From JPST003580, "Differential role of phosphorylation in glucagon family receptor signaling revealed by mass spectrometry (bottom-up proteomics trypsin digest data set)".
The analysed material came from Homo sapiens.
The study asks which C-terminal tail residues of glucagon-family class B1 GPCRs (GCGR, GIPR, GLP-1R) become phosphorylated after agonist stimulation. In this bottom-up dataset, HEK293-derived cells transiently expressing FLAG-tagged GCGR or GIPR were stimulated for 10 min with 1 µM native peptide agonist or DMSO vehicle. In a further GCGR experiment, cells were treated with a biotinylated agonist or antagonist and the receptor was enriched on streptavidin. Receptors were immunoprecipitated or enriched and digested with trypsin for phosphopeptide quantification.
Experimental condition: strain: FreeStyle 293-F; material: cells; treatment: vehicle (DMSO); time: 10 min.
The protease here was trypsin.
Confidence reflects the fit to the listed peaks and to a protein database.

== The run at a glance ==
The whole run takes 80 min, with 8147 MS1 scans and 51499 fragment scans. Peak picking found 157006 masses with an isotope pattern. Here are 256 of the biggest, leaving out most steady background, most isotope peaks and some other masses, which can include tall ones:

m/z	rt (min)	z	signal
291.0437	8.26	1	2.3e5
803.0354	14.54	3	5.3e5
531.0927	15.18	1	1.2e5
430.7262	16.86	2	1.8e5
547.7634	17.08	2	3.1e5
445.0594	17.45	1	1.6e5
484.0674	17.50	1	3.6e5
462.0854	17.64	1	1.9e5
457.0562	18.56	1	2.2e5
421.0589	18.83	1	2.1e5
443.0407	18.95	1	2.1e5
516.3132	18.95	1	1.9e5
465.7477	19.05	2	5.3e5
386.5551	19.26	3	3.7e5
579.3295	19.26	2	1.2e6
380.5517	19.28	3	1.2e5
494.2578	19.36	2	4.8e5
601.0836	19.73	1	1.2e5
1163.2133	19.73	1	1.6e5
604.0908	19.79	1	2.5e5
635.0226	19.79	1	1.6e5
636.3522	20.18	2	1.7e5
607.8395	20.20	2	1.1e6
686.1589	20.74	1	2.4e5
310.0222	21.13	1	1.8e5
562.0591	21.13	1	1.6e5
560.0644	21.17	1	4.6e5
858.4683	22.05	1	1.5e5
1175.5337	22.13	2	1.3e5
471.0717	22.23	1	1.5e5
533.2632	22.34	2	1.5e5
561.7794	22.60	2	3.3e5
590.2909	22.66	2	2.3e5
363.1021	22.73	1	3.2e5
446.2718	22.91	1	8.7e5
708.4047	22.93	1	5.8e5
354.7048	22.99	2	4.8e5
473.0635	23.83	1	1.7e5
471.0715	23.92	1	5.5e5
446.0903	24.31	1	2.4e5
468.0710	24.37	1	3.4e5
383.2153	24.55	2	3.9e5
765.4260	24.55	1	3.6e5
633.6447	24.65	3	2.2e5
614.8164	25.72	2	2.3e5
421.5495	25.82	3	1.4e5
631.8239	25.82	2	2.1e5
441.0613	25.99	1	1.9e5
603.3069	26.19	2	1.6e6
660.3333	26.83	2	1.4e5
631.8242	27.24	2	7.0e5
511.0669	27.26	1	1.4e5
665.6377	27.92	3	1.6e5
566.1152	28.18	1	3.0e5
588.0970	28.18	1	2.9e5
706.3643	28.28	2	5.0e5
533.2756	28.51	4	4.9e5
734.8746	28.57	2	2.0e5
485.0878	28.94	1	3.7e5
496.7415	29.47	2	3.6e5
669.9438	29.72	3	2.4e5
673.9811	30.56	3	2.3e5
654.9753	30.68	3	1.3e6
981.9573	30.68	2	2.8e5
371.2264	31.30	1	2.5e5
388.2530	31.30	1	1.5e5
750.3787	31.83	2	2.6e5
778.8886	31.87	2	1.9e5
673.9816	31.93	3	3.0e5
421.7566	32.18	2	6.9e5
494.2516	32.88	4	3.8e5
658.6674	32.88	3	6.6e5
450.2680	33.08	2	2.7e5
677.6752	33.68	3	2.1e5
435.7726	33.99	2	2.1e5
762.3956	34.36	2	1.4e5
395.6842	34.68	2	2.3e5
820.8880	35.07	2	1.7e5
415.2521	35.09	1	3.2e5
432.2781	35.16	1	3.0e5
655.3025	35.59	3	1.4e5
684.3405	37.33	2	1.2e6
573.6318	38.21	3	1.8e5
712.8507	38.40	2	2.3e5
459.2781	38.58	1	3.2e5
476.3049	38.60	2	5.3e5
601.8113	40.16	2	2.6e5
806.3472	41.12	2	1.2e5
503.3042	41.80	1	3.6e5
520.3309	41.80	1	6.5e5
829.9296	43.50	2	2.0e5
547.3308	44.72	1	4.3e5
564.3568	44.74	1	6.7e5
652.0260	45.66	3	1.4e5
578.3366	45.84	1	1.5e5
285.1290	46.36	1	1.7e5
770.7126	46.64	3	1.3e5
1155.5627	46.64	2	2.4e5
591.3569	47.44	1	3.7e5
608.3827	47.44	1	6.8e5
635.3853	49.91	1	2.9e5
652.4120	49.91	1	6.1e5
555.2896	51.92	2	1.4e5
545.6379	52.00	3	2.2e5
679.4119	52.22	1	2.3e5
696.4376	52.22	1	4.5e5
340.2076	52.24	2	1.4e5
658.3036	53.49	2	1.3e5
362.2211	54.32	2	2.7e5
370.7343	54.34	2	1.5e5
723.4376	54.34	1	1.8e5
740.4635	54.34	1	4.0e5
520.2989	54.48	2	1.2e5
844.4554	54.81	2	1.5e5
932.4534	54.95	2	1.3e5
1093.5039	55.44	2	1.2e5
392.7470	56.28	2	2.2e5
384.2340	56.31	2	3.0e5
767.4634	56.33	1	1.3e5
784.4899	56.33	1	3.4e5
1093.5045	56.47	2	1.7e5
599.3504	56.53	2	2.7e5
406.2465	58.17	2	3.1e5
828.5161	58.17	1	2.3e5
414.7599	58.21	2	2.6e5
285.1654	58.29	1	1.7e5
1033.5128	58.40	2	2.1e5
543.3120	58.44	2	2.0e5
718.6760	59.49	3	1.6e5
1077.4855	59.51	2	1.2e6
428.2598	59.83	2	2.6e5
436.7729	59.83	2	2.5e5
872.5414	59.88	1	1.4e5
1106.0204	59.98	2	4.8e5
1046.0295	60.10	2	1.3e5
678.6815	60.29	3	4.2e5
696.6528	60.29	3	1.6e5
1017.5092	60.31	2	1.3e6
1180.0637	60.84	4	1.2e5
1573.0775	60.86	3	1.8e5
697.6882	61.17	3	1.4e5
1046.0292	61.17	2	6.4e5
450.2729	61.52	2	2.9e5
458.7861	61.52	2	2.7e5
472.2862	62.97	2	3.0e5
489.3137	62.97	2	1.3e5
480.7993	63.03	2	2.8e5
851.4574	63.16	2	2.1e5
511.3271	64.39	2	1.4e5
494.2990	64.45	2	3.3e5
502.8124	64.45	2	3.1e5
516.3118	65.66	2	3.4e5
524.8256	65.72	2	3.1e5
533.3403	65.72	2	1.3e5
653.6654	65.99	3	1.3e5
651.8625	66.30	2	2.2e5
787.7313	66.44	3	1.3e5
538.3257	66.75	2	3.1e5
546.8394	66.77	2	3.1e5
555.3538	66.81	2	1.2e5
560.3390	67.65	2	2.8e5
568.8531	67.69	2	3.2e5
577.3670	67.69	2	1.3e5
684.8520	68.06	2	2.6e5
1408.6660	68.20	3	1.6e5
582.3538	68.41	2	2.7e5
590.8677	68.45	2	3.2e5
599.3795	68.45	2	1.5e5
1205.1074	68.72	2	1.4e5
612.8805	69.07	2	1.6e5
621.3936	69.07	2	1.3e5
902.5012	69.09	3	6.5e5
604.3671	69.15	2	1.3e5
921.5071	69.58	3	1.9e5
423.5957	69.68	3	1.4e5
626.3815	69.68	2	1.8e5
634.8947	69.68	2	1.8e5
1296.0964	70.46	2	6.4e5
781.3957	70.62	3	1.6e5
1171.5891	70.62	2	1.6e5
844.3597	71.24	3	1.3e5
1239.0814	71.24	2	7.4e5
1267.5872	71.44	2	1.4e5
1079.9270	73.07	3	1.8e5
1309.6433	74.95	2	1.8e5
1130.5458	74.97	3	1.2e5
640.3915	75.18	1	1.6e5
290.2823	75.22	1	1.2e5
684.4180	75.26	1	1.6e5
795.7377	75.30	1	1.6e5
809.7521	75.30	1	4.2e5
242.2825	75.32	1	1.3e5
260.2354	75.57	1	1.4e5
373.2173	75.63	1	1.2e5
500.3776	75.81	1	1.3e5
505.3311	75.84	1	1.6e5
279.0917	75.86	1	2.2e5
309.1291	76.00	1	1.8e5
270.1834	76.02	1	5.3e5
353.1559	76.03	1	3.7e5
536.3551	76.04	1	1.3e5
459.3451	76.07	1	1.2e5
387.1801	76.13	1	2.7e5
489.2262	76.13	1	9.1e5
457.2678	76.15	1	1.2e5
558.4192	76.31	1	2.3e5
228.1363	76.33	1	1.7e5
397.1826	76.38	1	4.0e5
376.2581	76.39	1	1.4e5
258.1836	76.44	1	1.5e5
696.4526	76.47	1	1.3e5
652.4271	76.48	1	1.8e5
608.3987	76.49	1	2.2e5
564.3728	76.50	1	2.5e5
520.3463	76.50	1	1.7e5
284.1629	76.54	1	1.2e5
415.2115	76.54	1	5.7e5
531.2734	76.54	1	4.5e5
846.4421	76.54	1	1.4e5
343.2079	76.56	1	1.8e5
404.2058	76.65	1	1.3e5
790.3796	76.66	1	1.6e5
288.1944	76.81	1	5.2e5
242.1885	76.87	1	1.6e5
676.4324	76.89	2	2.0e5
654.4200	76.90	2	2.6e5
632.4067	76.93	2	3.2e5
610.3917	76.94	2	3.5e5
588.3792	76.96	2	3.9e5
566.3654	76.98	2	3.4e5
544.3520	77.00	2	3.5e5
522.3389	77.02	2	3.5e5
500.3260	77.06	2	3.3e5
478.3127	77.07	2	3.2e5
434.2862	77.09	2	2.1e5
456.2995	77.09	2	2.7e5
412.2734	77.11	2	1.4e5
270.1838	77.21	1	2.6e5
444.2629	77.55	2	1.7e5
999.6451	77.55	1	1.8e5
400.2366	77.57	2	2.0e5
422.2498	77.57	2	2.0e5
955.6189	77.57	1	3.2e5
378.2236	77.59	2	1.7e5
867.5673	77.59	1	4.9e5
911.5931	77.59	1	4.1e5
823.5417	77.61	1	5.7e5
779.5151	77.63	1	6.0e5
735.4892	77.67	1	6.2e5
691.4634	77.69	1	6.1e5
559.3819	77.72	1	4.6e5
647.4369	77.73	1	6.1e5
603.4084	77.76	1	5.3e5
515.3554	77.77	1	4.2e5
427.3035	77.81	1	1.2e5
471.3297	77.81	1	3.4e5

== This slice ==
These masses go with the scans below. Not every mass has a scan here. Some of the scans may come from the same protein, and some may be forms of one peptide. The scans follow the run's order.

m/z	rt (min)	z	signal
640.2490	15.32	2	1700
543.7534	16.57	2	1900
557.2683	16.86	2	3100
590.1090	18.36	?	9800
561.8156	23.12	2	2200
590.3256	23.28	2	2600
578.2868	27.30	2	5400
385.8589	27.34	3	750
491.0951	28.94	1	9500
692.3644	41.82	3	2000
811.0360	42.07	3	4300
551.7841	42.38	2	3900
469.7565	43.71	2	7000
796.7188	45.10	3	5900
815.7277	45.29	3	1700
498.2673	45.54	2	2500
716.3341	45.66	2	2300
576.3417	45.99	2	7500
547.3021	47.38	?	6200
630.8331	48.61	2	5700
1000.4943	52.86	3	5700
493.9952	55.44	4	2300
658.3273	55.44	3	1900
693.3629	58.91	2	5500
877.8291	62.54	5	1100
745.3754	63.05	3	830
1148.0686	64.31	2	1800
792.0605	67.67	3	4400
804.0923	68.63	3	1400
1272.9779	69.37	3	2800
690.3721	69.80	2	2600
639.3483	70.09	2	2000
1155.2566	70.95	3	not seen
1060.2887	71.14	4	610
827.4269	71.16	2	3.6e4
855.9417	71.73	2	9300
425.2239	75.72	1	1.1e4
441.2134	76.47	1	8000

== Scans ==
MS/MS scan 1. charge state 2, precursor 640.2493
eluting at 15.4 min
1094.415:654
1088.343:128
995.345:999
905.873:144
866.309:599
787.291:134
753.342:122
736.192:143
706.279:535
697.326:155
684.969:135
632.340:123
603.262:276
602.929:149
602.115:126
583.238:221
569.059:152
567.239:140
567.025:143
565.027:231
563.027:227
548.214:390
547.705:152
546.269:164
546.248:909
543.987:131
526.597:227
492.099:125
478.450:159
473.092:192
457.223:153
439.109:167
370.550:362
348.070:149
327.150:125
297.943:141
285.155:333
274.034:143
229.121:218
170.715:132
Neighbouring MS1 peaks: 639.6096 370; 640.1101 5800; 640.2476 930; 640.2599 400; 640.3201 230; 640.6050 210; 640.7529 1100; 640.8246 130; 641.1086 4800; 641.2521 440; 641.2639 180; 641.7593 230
Best candidate: (+57.02)-GAVEC(+57.02)C(+57.02)PNC(+57.02)R, probability 80%
From: DnaJ homolog subfamily A member 1 (DNAJA1, P31689), if the peptide is right
Ion assignments:
b3: 285.16
y4: 546.25
y8 2+: 547.71
y9 2+: 583.24
y5: 706.28
y6: 866.31
y7: 995.35
b9-NH3: 1088.34
y8: 1094.42

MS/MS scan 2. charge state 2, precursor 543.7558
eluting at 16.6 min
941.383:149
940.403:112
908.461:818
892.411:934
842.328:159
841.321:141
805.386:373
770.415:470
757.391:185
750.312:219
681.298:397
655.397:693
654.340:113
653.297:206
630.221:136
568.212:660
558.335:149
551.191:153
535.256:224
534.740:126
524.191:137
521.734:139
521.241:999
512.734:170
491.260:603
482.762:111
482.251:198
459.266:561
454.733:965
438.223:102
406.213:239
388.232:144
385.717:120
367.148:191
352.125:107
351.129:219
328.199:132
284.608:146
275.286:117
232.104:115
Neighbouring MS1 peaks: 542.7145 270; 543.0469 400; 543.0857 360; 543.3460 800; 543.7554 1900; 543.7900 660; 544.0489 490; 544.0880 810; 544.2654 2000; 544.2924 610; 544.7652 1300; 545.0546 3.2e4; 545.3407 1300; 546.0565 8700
Best candidate: (+57.02)-HSDGNLC(+57.02)VK, probability 45% / H(+57.02)SDGNLC(+57.02)VK, probability 40%
Positional isomers that this scan does not fully resolve.
From: Signal recognition particle 9 kDa protein (SRP9, P49458)
Ion assignments for the leading candidate:
b5 2+: 284.61
y3: 406.21
p-H2O 2+: 534.74
b5-NH3: 551.19
b5: 568.21
a6: 653.30
b6: 681.30
y7: 805.39
b7: 841.32
y8: 892.41
b8: 940.40

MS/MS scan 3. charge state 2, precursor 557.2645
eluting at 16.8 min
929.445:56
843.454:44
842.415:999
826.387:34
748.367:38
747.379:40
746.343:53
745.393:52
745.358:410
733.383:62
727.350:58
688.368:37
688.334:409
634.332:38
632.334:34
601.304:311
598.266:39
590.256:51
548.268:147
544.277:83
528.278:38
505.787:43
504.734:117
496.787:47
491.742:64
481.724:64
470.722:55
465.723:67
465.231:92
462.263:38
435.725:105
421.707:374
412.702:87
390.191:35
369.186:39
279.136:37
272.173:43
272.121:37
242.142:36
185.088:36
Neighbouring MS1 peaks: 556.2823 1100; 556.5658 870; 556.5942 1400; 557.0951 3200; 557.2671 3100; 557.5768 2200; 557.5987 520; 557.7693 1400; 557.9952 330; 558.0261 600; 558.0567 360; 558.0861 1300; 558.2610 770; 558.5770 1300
Best candidate: (+42.01)-AASPGSGSANPR, probability 99%
From: CREB-regulated transcription coactivator 3 (CRTC3, Q6UUV7)
Ion assignments:
b3: 272.12
y2: 272.17
y3-NH3: 369.19
y9-H2O 2+: 412.70
y9 2+: 421.71
y10 2+: 465.23
y11-H2O 2+: 491.74
y5: 544.28
p-H2O 2+: 548.27
y6: 601.30
y7: 688.33
y8-H2O: 727.35
y8: 745.36
y9: 842.42
y10: 929.45

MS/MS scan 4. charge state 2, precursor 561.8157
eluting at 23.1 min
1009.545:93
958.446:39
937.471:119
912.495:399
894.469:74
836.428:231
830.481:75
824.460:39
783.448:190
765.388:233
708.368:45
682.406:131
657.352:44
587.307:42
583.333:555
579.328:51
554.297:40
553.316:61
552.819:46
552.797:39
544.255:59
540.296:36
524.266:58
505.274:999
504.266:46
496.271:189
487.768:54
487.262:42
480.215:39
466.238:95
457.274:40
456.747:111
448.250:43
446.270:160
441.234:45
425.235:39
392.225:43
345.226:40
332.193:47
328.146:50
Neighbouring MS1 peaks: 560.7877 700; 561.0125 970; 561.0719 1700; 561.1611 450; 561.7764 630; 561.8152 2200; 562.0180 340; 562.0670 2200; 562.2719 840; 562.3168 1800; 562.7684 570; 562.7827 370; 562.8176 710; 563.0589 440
Best candidate: LPETVHTAVR, probability 99%
From: Transportin-3 (TNPO3, Q9Y5L0)
Ion assignments:
y3: 345.23
y7 2+: 392.23
b8 2+: 425.24
b4: 441.23
y4: 446.27
y8 2+: 456.75
y9-H2O 2+: 496.27
y9 2+: 505.27
b5: 540.30
p-H2O 2+: 552.82
p-H2O 2+ isotope: 553.32
y5: 583.33
y6: 682.41
y7: 783.45
y8-H2O: 894.47
y8: 912.50
y9: 1009.55
Further peaks fit a co-eluting peptide: GQTAGELYQR (2+), giving y3 466.24, y4 579.33, y5 708.37, y6 765.39, y7 836.43, y8 937.47

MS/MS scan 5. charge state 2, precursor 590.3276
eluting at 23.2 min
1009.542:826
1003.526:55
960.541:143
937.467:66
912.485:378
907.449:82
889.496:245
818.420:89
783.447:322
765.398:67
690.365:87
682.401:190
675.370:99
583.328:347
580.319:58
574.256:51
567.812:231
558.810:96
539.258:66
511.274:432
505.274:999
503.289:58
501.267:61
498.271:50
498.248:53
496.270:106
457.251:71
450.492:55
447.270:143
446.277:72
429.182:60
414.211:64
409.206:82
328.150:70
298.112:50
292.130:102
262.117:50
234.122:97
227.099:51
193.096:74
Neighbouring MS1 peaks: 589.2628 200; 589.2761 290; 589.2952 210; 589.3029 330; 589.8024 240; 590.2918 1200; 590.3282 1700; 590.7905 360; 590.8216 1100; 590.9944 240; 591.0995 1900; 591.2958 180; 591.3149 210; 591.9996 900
Relative to scan 4, the neutral mass is about 57.02 Da heavier. Recurring here: scan 4's y4, y5, y6, y7, y8, y9 and y9 2+. Moved by the same mass: that scan's b4 to 498.25.
Best candidate: (+57.02)-LPETVHTAVR, probability 85%
From: Transportin-3 (TNPO3, Q9Y5L0)
Ion assignments:
internal-PET: 328.15
b7-H2O 2+: 409.21
y4: 446.28
y9-H2O 2+: 496.27
b4: 498.25
y9 2+: 505.27
y5: 583.33
y6: 682.40
y7: 783.45
y8: 912.49
y9: 1009.54

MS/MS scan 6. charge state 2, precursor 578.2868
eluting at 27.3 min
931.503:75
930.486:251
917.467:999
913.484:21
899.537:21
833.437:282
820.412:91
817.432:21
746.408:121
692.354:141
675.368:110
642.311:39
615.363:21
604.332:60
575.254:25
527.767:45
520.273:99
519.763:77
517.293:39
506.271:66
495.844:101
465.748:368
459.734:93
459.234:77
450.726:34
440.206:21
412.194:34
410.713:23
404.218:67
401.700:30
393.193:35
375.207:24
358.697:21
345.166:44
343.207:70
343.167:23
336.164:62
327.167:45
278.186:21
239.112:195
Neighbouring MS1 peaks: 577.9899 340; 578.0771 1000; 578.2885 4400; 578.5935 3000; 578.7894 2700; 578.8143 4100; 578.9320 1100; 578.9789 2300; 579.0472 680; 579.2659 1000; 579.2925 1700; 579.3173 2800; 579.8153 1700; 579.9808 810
Best candidate: THPQWYPAR, probability 99%
From: Very-long-chain enoyl-CoA reductase (TECR, Q9NZ01)
Ion assignments:
b2: 239.11
b3: 336.16
y3: 343.21
y6 2+: 410.71
y7-NH3 2+: 450.73
y7 2+: 459.23
y4: 506.27
y8 2+: 527.77
y5: 692.35
y6: 820.41
y7: 917.47

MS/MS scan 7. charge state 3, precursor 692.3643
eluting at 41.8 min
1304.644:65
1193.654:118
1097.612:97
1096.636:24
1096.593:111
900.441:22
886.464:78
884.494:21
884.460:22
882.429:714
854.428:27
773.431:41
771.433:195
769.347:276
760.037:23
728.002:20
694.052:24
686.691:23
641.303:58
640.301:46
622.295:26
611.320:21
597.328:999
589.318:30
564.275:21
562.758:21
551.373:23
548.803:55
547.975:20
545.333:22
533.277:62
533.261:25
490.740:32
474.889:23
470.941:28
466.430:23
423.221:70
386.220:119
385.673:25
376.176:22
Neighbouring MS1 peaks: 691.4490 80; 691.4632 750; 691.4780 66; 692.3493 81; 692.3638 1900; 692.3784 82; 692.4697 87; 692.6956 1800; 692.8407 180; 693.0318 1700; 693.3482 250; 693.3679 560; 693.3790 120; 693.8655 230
Best candidate: (+57.02)-RAPEEELPPLDPEEIRK, probability 35%
From: Isoform 2 of Ribonucleoprotein PTB-binding 1 (RAVER1, Q8IY67-2) (or a close relative), if the peptide is right
Ion assignments:
b6-H2O 2+: 376.18
y6 2+: 386.22
internal-PPLD: 423.22
y4: 545.33
y9 2+: 548.80
y10 2+: 597.33
b5-H2O: 622.30
b5: 640.30
p-NH3 3+: 686.69
b6: 769.35
y6: 771.43
a7: 854.43
b7: 882.43
y7: 886.46
y9: 1096.59
y10: 1193.65
b11: 1304.64

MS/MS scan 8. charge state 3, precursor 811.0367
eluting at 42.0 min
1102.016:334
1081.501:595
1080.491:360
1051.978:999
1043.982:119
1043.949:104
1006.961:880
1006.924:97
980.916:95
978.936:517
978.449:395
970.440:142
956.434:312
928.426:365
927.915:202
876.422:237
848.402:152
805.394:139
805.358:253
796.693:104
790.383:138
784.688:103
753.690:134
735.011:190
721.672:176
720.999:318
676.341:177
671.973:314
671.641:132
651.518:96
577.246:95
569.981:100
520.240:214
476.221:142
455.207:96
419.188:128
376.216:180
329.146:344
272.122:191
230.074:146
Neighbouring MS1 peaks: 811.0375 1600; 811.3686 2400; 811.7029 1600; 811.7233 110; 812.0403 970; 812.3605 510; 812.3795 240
Best candidate: GDVFTC(+57.02)SVMH(+57.02)EALHNHYTQK, probability 10% / GDVFTC(+57.02)SVM(+57.02)HEALHNHYTQK, probability 10% / GDVFTC(+57.02)SVMHEALH(+57.02)NHYTQK, probability 10% / (+57.02)-GDVFTC(+57.02)SVMHEALHNHYTQK, probability 5%
Positional isomers that this scan does not fully resolve.
Ion assignments for the leading candidate:
b3: 272.12
y3: 376.22
b4: 419.19
b5: 520.24
y5: 676.34
y18 3+: 753.69
y6: 790.38
p-NH3 3+: 805.36
y14 2+: 876.42
y15 2+: 956.43
y16 2+: 1006.96
y17 2+: 1080.49

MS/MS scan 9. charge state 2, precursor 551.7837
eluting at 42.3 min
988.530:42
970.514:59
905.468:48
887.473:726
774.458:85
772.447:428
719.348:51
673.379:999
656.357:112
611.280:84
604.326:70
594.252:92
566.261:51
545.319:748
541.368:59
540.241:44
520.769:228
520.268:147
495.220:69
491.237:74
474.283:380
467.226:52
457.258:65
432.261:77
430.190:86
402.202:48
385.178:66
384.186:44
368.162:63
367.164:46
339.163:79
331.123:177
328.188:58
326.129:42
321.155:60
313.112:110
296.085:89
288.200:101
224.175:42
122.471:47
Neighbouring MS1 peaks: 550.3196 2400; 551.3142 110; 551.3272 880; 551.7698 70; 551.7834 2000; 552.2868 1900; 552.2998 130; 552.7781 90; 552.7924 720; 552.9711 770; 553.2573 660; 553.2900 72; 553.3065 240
Best candidate: (+57.02)-GTDVQAWIR, probability 90%
From: Lysozyme C (LYZ, P00698, Gallus gallus), a common contaminant
Ion assignments:
y2: 288.20
b3-H2O: 313.11
b3: 331.12
b4: 430.19
y3-NH3: 457.26
y3: 474.28
b5-H2O: 540.24
y4: 545.32
b6-H2O: 611.28
y5-NH3: 656.36
y5: 673.38
y6: 772.45
y7: 887.47
y8-H2O: 970.51
y8: 988.53

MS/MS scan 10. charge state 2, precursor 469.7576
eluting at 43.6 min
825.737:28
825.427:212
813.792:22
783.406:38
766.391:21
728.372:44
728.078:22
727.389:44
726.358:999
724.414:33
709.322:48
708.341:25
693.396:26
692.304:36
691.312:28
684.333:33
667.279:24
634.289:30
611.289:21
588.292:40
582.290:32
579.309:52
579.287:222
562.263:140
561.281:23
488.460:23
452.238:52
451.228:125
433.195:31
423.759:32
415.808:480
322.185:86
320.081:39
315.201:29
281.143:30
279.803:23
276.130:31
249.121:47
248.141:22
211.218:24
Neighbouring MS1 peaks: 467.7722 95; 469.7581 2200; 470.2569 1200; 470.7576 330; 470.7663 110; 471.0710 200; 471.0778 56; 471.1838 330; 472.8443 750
Best candidate: IVFQEFR, probability 99%
From: Myosin-10 (MYH10, P35580) (or a close relative)
Ion assignments:
y4-H2O 2+: 281.14
y2: 322.19
y3: 451.23
y4-H2O: 561.28
y4-NH3: 562.26
y4: 579.29
y5-H2O: 708.34
y5-NH3: 709.32
y5: 726.36
y6: 825.43

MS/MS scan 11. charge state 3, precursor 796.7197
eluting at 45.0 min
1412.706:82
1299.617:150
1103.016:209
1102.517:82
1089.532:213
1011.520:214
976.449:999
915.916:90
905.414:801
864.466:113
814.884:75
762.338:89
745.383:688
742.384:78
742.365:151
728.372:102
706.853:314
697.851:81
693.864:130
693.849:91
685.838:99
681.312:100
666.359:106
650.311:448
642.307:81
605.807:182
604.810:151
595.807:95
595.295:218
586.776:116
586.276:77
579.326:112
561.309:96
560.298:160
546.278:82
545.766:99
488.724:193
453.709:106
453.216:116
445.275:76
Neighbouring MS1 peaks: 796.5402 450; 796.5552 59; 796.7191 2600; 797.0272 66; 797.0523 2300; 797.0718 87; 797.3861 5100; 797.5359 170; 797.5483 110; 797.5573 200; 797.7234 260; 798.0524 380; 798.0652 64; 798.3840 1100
Best candidate: ALSAVHSPTFC(+57.02)QLAC(+57.02)GQDGQLK, probability 99%
From: Isoform 2 of Ribonucleoprotein PTB-binding 1 (RAVER1, Q8IY67-2) (or a close relative)
Ion assignments:
y4: 445.28
y8 2+: 453.22
y9 2+: 488.72
y5: 560.30
b6-H2O: 561.31
b6: 579.33
b11 2+: 586.28
b12 2+: 650.31
b7: 666.36
b13-H2O 2+: 697.85
b13 2+: 706.85
b14 2+: 742.37
y7: 745.38
b9: 864.47
y8: 905.41
y9: 976.45
b10: 1011.52
y10: 1089.53
y20 2+: 1102.52
y20 2+ isotope: 1103.02
b12: 1299.62
b13: 1412.71

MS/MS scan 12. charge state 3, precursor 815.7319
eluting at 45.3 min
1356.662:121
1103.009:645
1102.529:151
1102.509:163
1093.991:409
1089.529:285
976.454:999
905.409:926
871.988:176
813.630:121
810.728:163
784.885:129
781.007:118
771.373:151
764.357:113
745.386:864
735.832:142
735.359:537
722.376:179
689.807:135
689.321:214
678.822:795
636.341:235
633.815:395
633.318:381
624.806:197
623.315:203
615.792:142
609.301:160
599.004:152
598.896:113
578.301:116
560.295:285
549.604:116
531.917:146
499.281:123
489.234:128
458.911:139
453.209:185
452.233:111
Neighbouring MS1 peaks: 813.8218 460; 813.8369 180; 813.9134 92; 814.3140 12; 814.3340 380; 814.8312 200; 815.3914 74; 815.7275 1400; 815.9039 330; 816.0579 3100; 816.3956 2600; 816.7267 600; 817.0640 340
Best candidate: (+57.02)-ALSAVHSPTFC(+57.02)QLAC(+57.02)GQDGQLK, probability 25%
From: Isoform 2 of Ribonucleoprotein PTB-binding 1 (RAVER1, Q8IY67-2) (or a close relative), if the peptide is right
Ion assignments:
b9-H2O 2+: 452.23
y8 2+: 453.21
b5: 499.28
y5: 560.30
y11 2+: 609.30
b6: 636.34
b12 2+: 678.82
y12 2+: 689.32
b13 2+: 735.36
y7: 745.39
y8: 905.41
y9: 976.45
y10: 1089.53
y20-NH3 2+: 1093.99
y20 2+: 1102.51
b12: 1356.66

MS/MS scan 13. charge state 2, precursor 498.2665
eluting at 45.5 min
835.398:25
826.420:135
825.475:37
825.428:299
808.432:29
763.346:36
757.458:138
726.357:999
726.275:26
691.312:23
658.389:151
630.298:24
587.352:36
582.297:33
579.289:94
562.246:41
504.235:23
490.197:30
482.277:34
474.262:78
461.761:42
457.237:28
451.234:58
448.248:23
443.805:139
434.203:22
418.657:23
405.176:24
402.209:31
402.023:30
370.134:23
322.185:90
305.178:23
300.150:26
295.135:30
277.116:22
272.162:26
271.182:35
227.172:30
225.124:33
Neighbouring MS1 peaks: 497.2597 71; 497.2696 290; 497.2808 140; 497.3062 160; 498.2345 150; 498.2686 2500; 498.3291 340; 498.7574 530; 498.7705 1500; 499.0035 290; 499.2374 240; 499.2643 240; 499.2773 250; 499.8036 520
Against scan 10, this peptide measures about 57.02 Da heavier. The peaks in common include scan 10's y2, y3, y4, y5 and y6.
Best candidate: (+57.02)-IVFQEFR, probability 90%
From: Myosin-10 (MYH10, P35580) (or a close relative)
Ion assignments:
internal-EF: 277.12
y2: 322.19
internal-FQE: 405.18
y3-NH3: 434.20
y3: 451.23
y4: 579.29
y5: 726.36
y6: 825.43

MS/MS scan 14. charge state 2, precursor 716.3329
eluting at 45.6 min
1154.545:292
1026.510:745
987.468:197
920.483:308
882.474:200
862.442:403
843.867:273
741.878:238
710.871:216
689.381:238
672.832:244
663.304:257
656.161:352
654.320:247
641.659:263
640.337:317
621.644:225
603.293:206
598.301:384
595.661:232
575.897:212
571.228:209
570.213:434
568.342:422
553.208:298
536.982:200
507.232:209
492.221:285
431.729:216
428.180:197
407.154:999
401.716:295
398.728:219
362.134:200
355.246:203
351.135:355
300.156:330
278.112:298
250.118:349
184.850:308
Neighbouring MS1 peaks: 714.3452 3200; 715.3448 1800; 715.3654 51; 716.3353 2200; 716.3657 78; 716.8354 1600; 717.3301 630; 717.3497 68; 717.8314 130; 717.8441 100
Best candidate: not identified

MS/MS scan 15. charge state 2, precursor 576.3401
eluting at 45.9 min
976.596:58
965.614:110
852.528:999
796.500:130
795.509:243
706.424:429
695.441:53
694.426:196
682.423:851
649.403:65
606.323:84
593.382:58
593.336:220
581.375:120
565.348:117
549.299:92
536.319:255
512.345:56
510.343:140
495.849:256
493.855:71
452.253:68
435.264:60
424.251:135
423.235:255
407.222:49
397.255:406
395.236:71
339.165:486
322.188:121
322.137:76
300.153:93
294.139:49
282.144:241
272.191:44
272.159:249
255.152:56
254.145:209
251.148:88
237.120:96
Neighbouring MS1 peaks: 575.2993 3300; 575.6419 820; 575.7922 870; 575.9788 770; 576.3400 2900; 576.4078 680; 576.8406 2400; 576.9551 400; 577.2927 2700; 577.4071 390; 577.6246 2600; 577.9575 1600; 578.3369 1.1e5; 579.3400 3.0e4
Best candidate: E(+57.02)LGITALHIK, probability 60% / (+57.02)-ELGITALHIK, probability 25%
Positional isomers that this scan does not fully resolve.
From: Small ribosomal subunit protein uS11 (RPS14, P62263)
Ion assignments for the leading candidate:
internal-LH: 251.15
a2: 272.16
b2-H2O: 282.14
b2: 300.15
internal-ALH: 322.19
b3-H2O: 339.17
y3: 397.26
internal-TALH: 423.24
b4-H2O: 452.25
y4: 510.34
y5: 581.38
y6: 682.42
y7: 795.51
y8: 852.53
y9: 965.61

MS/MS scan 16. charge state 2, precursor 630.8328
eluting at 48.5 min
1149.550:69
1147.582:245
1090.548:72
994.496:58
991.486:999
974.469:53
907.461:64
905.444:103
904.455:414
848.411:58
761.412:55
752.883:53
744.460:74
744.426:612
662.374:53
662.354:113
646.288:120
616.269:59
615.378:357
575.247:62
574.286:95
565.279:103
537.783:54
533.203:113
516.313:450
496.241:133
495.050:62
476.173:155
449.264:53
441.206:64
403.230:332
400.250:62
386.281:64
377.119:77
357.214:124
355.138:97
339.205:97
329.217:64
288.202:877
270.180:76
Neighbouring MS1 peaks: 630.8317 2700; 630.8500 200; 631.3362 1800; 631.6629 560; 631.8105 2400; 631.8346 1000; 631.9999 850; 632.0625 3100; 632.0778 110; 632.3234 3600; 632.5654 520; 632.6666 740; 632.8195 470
Best candidate: LGVSC(+57.02)EVIDLR, probability 99%
From: 2-oxoisovalerate dehydrogenase subunit beta, mitochondrial (BCKDHB, P21953)
Ion assignments:
b3: 270.18
y2: 288.20
a4: 329.22
b4-H2O: 339.21
b4: 357.21
y3: 403.23
y8 2+: 496.24
y4: 516.31
y10-H2O 2+: 565.28
y10 2+: 574.29
y5: 615.38
b6: 646.29
y6: 744.43
y7: 904.46
y8-NH3: 974.47
y8: 991.49
y9: 1090.55
y10: 1147.58

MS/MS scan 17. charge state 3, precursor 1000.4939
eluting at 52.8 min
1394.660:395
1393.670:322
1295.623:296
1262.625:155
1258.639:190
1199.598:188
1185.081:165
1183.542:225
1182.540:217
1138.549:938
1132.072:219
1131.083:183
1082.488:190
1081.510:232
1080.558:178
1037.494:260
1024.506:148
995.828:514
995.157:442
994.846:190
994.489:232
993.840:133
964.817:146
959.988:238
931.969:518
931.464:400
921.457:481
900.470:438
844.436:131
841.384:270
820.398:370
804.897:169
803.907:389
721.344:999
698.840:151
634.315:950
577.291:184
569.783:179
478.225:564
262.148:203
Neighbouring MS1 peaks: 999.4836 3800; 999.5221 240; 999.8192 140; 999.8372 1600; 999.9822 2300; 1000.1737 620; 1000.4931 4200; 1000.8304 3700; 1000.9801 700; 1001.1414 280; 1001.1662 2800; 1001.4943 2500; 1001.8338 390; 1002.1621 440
Best candidate: unknown

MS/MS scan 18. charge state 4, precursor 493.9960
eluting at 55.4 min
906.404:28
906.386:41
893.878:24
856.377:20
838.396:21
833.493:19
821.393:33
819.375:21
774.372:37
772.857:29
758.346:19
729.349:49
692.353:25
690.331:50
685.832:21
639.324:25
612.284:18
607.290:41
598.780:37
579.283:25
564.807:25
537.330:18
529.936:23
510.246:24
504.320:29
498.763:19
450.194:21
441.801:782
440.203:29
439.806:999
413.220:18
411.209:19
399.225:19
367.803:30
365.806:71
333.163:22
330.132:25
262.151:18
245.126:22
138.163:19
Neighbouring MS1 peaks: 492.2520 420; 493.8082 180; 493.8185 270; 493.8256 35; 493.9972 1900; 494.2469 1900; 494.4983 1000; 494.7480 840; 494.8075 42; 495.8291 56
Best candidate: LAFPSPFGHLSEGFSHSR, probability 90%
From: Sequestosome-1 (SQSTM1, Q13501)
Ion assignments:
y2-NH3: 245.13
y2: 262.15
y9 2+: 510.25
y11-NH3 2+: 598.78
y11 2+: 607.29
y6: 690.33
y13 2+: 729.35
y14 2+: 772.86
y7: 819.38
y15 2+: 821.39
y8: 906.40

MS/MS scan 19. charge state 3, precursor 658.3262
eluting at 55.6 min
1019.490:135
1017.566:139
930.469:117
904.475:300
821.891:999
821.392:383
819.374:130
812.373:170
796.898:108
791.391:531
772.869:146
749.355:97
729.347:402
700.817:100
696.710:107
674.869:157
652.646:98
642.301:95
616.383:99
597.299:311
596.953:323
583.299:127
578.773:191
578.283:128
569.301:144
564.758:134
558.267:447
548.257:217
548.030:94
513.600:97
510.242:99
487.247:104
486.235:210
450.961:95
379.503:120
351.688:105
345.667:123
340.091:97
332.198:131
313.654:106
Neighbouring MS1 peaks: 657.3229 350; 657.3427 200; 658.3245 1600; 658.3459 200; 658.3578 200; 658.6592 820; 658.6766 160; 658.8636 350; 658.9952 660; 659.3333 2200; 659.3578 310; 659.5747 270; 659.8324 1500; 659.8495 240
The same neutral mass as scan 18, at another charge and at about the same time. Shared peaks include that scan's y7, y9 2+, y13 2+, y14 2+ and y15 2+.
Best candidate: LAFPSPFGHLSEGFSHSR, probability 90%
From: Sequestosome-1 (SQSTM1, Q13501)
Ion assignments:
b3: 332.20
y6 2+: 345.67
y4: 486.24
y9 2+: 510.24
y10 2+: 578.77
y16 3+: 596.95
p-NH3 3+: 652.65
y13 2+: 729.35
y14 2+: 772.87
y15-H2O 2+: 812.37
y7: 819.37
y15 2+: 821.39
y9: 1019.49

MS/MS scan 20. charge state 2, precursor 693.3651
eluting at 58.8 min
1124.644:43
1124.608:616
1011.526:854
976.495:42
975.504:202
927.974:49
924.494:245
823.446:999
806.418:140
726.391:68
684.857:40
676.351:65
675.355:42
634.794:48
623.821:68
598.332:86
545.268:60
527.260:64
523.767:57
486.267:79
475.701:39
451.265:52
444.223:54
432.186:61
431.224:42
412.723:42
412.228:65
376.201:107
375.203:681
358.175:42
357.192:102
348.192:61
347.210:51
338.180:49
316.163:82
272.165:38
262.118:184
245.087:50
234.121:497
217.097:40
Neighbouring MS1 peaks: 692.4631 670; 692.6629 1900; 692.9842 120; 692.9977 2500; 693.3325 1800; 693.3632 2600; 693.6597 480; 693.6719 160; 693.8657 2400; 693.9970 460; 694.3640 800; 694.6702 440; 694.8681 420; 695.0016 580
Best candidate: NFLSTPQFLYR, probability 99%
From: Derlin-1 (DERL1, Q9BUN8)
Ion assignments:
a2: 234.12
b2: 262.12
y2: 338.18
a3: 347.21
internal-FLS: 348.19
b3-H2O: 357.19
b3-NH3: 358.18
b3: 375.20
y6 2+: 412.23
b4-H2O: 444.22
y3: 451.27
internal-PQFL: 486.27
b5-H2O: 545.27
y4: 598.33
p-NH3 2+: 684.86
y5: 726.39
y6-NH3: 806.42
y6: 823.45
y7: 924.49
y8: 1011.53
y9: 1124.61

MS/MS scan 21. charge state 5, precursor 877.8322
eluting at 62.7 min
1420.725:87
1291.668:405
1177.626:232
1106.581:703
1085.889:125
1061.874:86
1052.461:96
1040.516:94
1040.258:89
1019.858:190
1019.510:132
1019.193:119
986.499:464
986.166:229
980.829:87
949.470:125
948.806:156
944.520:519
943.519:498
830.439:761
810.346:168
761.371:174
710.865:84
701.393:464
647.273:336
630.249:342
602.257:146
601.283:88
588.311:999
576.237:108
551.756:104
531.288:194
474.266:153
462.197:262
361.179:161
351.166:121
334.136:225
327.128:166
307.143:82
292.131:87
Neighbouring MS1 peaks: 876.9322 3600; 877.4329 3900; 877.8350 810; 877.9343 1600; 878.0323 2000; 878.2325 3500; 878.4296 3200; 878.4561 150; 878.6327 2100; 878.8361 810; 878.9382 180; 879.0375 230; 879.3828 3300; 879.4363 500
Best candidate: unknown
Several fragments fit a peptide of similar m/z: DAFQNAYLELGGLGER (2+), giving b4 462.20, y4 474.27, y5 531.29, y6 588.31, y7 701.39, b7 810.35, y8 830.44, y9 943.52, y10 1106.58, y11 1177.63, y12 1291.67

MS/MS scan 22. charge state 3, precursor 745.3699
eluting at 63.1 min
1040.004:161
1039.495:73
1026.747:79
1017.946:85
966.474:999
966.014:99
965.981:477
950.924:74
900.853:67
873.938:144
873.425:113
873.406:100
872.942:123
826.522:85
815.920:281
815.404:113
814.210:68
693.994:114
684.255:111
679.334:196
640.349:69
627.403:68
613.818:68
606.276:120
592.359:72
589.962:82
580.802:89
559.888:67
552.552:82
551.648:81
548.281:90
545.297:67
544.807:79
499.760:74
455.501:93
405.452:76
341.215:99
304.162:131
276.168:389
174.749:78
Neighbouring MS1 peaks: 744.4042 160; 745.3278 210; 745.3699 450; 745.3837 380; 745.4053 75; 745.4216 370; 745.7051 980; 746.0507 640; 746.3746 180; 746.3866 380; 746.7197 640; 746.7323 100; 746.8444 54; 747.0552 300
Best candidate: (+57.02)-VFWDPSVNLFGHVGSTTASR, probability 30%
From: Lysine-specific histone demethylase 1A (KDM1A, O60341), if the peptide is right
Ion assignments:
a2: 276.17
b2: 304.16
y7: 679.33
y17 2+: 872.94
y18 2+: 965.98
y18 2+ isotope: 966.47
y19 2+: 1039.50
y19 2+ isotope: 1040.00

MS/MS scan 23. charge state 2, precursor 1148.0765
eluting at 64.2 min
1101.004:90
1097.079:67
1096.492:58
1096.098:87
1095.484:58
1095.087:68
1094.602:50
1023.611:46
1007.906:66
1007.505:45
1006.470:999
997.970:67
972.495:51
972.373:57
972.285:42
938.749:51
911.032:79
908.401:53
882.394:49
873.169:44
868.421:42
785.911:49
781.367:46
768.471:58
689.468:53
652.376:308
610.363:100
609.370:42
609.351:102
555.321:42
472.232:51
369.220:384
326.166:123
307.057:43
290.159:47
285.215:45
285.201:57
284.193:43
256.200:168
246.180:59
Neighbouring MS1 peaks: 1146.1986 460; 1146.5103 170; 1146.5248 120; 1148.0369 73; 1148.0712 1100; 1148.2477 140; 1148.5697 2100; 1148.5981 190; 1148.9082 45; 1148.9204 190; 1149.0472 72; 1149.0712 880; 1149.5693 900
Best candidate: (+57.02)-LLPVEPC(+57.02)DLTEGFDPSVPPR, probability 40%
From: Gem-associated protein 2 (GEMIN2, O14893), if the peptide is right
Ion assignments:
a2: 256.20
b2: 284.19
internal-PVE: 326.17
y3: 369.22
y5: 555.32
b5: 609.37
y6: 652.38
y16 2+: 908.40
y18-NH3 2+: 997.97
y18 2+: 1006.47

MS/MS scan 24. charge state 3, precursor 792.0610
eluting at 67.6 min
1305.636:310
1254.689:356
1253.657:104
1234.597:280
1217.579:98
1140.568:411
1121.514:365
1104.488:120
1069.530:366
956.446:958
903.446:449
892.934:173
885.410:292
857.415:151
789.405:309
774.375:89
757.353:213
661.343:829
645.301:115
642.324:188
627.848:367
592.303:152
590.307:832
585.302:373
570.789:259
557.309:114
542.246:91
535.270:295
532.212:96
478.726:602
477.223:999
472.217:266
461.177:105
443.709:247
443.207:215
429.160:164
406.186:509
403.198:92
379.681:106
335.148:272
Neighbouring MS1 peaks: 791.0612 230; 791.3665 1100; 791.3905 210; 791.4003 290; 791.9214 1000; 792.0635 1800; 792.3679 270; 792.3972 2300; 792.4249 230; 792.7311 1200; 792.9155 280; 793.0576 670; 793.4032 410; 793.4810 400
Best candidate: GGVSGFGVPPASM(+15.99)RRAADQNGGGGR, probability 30% / QQQETNLLANLTTNDARDNSK, probability 5% / GGVSGFGVP(+15.99)PASMRRAADQNGGGGR, probability 5%
From: Derlin-1 (DERL1, Q9BUN8), if the peptide is right
Ion assignments for the leading candidate:
y5: 403.20
y7: 645.30
b8: 661.34
y17 2+: 857.42

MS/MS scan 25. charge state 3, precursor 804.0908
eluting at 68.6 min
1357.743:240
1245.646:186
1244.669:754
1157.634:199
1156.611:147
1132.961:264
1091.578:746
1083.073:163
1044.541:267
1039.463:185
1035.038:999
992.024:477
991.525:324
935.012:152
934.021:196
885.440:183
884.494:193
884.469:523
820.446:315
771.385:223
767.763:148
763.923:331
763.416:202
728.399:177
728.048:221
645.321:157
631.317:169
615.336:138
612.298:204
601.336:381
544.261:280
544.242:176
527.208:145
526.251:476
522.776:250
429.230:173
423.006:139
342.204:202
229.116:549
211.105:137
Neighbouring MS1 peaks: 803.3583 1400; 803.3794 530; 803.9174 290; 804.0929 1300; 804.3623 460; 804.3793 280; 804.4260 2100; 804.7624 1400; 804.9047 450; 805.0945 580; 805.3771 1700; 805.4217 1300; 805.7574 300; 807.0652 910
Best candidate: VELSDVQNPAISITENVLH(+57.02)FK, probability 70%
From: Very-long-chain (3R)-3-hydroxyacyl-CoA dehydratase 3 (HACD3, Q9P035), if the peptide is right
Ion assignments:
b2-H2O: 211.11
b2: 229.12
b3: 342.20
b4: 429.23
y8 2+: 522.78
b5-H2O: 526.25
b5: 544.26
y4: 601.34
y13 2+: 763.42
y13 2+ isotope: 763.92
b7: 771.39
y14 2+: 820.45
y15 2+: 884.47
b8: 885.44
y16 2+: 934.02
y17 2+: 991.53
y17 2+ isotope: 992.02
y18 2+: 1035.04
y8: 1044.54
y19-NH3 2+: 1083.07
y19 2+: 1091.58
y9: 1157.63
y10: 1244.67
y11: 1357.74

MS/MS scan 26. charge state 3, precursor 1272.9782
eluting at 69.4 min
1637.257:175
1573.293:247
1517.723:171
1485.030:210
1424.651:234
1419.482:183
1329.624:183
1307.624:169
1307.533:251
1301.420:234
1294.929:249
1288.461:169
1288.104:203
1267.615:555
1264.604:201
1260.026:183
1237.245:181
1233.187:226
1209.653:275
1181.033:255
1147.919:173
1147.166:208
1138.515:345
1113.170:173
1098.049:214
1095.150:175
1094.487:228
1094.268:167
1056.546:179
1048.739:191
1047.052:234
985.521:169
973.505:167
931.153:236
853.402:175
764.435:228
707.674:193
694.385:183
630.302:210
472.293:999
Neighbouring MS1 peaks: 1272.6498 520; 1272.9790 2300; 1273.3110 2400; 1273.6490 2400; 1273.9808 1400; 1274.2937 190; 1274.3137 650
Best candidate: LLISHEAPLTGGFASEISSTVQEEC(+57.02)FLNLEAPISR with an M+1 precursor, probability 35%
From: 2-oxoisovalerate dehydrogenase subunit beta, mitochondrial (BCKDHB, P21953), if the peptide is right
Ion assignments:
y4: 472.29
b7: 764.44
y14 2+: 853.40
b21-H2O 2+: 1047.05
y28-H2O 2+: 1517.72

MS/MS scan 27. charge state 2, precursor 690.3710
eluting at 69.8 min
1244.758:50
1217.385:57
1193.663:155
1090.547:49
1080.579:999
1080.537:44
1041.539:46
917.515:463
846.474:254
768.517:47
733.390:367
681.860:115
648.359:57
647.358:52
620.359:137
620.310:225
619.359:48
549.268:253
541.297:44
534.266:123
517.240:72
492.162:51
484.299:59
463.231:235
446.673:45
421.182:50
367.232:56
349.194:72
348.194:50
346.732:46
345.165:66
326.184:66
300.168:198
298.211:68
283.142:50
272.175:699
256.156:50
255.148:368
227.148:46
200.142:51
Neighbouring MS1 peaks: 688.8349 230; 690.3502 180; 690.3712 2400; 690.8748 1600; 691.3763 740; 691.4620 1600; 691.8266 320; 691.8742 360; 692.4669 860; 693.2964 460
Best candidate: WLYALLAC(+57.02)LEK, probability 99%
From: Gem-associated protein 2 (GEMIN2, O14893)
Ion assignments:
a2: 272.18
internal-ALL: 298.21
b2: 300.17
internal-LYA: 348.19
b3: 463.23
b4: 534.27
y4: 549.27
a5: 619.36
y5: 620.31
b5: 647.36
p-NH3 2+: 681.86
y6: 733.39
y7: 846.47
y8: 917.52
y9: 1080.58
y10: 1193.66

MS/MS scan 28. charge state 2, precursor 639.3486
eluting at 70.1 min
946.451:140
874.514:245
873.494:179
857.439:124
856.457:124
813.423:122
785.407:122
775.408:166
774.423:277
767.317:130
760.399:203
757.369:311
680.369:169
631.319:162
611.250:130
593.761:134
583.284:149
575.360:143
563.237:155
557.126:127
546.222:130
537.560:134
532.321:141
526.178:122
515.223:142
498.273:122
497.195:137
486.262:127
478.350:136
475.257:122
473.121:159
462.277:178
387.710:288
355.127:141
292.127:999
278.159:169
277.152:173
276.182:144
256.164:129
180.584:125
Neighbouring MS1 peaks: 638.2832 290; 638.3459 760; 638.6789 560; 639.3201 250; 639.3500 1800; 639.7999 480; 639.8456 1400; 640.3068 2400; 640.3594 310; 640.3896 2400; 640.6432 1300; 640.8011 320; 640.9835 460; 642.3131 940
Best candidate: YLALANQVLSW, probability 99%
From: Exportin-4 (XPO4, Q9C0E2)
Ion assignments:
b2: 277.15
y2: 292.13
b5: 532.32
b7: 774.42
b8-NH3: 856.46
b8: 873.49

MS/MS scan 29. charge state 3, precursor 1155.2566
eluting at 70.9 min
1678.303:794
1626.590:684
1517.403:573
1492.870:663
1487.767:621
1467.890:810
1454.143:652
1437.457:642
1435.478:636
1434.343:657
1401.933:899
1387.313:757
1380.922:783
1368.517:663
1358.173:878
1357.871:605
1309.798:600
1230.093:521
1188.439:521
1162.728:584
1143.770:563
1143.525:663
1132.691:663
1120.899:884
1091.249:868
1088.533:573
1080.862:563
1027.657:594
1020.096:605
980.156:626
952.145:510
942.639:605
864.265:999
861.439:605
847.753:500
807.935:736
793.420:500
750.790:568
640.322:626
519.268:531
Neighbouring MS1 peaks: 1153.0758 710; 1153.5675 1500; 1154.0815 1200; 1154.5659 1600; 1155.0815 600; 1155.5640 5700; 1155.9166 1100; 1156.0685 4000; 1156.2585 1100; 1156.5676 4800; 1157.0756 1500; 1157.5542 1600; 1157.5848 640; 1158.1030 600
Best candidate: unknown

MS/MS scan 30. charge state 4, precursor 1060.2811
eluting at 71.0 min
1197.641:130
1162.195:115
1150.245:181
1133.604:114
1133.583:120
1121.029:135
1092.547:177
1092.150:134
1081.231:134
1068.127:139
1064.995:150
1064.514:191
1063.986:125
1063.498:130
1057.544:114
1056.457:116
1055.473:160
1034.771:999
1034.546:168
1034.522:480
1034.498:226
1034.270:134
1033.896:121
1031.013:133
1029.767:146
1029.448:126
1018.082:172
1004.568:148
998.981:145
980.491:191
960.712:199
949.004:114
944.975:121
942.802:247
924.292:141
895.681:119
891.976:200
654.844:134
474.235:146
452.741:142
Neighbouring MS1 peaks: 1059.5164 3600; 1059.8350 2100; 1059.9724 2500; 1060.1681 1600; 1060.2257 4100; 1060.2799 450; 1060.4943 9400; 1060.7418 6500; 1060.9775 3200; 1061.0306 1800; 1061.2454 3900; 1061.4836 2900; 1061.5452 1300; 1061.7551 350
Best candidate: no confident match

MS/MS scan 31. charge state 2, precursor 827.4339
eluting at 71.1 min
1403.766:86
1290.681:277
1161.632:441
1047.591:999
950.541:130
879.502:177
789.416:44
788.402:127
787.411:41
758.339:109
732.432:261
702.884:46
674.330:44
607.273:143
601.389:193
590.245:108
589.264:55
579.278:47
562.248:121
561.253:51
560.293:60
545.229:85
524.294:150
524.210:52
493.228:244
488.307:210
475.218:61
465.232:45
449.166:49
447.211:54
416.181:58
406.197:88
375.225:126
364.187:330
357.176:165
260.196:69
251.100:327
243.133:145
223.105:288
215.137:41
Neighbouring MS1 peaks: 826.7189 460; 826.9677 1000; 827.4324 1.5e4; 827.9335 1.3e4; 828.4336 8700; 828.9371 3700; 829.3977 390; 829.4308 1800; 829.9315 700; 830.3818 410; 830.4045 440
Best candidate: SYLENPAFMLLDLK, probability 99%
From: Lipoamide acyltransferase component of branched-chain alpha-keto acid dehydrogenase complex, mitochondrial (DBT, P11182)
Ion assignments:
internal-LE-CO: 215.14
a2: 223.11
internal-LE: 243.13
b2: 251.10
y2: 260.20
internal-LEN: 357.18
b3: 364.19
y3: 375.23
internal-YLE: 406.20
a4: 465.23
b4-H2O: 475.22
y4: 488.31
b4: 493.23
y9 2+: 524.29
internal-PAFML: 560.29
a5: 579.28
b5-H2O: 589.26
b5-NH3: 590.25
y5: 601.39
b5: 607.27
y6: 732.43
b7-NH3: 758.34
y7: 879.50
y8: 950.54
y9: 1047.59
y10: 1161.63
y11: 1290.68
y12: 1403.77

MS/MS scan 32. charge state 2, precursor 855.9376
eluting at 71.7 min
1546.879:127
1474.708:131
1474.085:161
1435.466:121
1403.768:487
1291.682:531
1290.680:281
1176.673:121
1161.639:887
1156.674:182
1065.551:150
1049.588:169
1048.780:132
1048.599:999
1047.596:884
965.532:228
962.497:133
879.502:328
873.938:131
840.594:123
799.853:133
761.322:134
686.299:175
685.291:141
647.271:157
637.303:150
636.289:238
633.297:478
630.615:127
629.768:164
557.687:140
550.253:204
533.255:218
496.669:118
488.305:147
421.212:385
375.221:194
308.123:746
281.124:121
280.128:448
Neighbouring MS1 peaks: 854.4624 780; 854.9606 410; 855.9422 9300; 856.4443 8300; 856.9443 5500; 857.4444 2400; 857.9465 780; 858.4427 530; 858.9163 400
Relative to scan 31, the neutral mass is about 57.01 Da heavier. The peaks in common include scan 31's y3, y4, y7, y9, y10, y11 and y12.
Best candidate: (+57.02)-SYLENPAFMLLDLK, probability 60%
From: Lipoamide acyltransferase component of branched-chain alpha-keto acid dehydrogenase complex, mitochondrial (DBT, P11182), if the peptide is right
Ion assignments:
a2: 280.13
b2: 308.12
y3: 375.22
b3: 421.21
y4: 488.31
b4: 550.25
b5-NH3: 647.27
y7: 879.50
y9: 1047.60
y9 isotope: 1048.60
y10: 1161.64
y11: 1290.68
y12: 1403.77

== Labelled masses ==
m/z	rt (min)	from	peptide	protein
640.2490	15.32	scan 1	(+57.02)-GAVEC(+57.02)C(+57.02)PNC(+57.02)R (uncertain)	DNAJA1, if the peptide is right
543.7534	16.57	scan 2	(+57.02)-HSDGNLC(+57.02)VK (site uncertain)	SRP9
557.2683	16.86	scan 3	(+42.01)-AASPGSGSANPR	CRTC3
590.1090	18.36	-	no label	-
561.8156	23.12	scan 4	LPETVHTAVR	TNPO3
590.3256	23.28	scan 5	(+57.02)-LPETVHTAVR	TNPO3
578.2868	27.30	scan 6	THPQWYPAR	TECR
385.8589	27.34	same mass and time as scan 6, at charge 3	THPQWYPAR	TECR
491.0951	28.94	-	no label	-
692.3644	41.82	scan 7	(+57.02)-RAPEEELPPLDPEEIRK (only a guess)	RAVER1 (or a close relative), if the peptide is right
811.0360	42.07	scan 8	GDVFTC(+57.02)SVMH(+57.02)EALHNHYTQK (only a guess)	-
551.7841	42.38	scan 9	(+57.02)-GTDVQAWIR	LYZ of Gallus gallus, a contaminant
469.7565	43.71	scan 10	IVFQEFR	MYH10 (or a close relative)
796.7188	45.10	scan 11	ALSAVHSPTFC(+57.02)QLAC(+57.02)GQDGQLK	RAVER1 (or a close relative)
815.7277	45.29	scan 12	(+57.02)-ALSAVHSPTFC(+57.02)QLAC(+57.02)GQDGQLK (only a guess)	RAVER1 (or a close relative), if the peptide is right
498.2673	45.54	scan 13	(+57.02)-IVFQEFR	MYH10 (or a close relative)
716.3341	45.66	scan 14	no label	-
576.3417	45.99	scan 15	E(+57.02)LGITALHIK (site uncertain)	RPS14
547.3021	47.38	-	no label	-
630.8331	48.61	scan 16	LGVSC(+57.02)EVIDLR	BCKDHB
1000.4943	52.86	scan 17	no label	-
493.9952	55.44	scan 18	LAFPSPFGHLSEGFSHSR	SQSTM1
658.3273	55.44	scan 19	LAFPSPFGHLSEGFSHSR	SQSTM1
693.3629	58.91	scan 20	NFLSTPQFLYR	DERL1
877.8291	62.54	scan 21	no label	-
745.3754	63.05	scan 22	(+57.02)-VFWDPSVNLFGHVGSTTASR (only a guess)	KDM1A, if the peptide is right
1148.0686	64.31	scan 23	(+57.02)-LLPVEPC(+57.02)DLTEGFDPSVPPR (only a guess)	GEMIN2, if the peptide is right
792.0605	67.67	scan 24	GGVSGFGVPPASM(+15.99)RRAADQNGGGGR (only a guess)	DERL1, if the peptide is right
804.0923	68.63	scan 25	VELSDVQNPAISITENVLH(+57.02)FK (uncertain)	HACD3, if the peptide is right
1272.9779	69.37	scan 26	LLISHEAPLTGGFASEISSTVQEEC(+57.02)FLNLEAPISR with an M+1 precursor (only a guess)	BCKDHB, if the peptide is right
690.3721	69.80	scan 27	WLYALLAC(+57.02)LEK	GEMIN2
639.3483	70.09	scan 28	YLALANQVLSW	XPO4
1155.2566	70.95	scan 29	no label	-
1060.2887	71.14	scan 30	no label	-
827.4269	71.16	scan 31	SYLENPAFMLLDLK	DBT
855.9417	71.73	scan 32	(+57.02)-SYLENPAFMLLDLK (uncertain)	DBT, if the peptide is right
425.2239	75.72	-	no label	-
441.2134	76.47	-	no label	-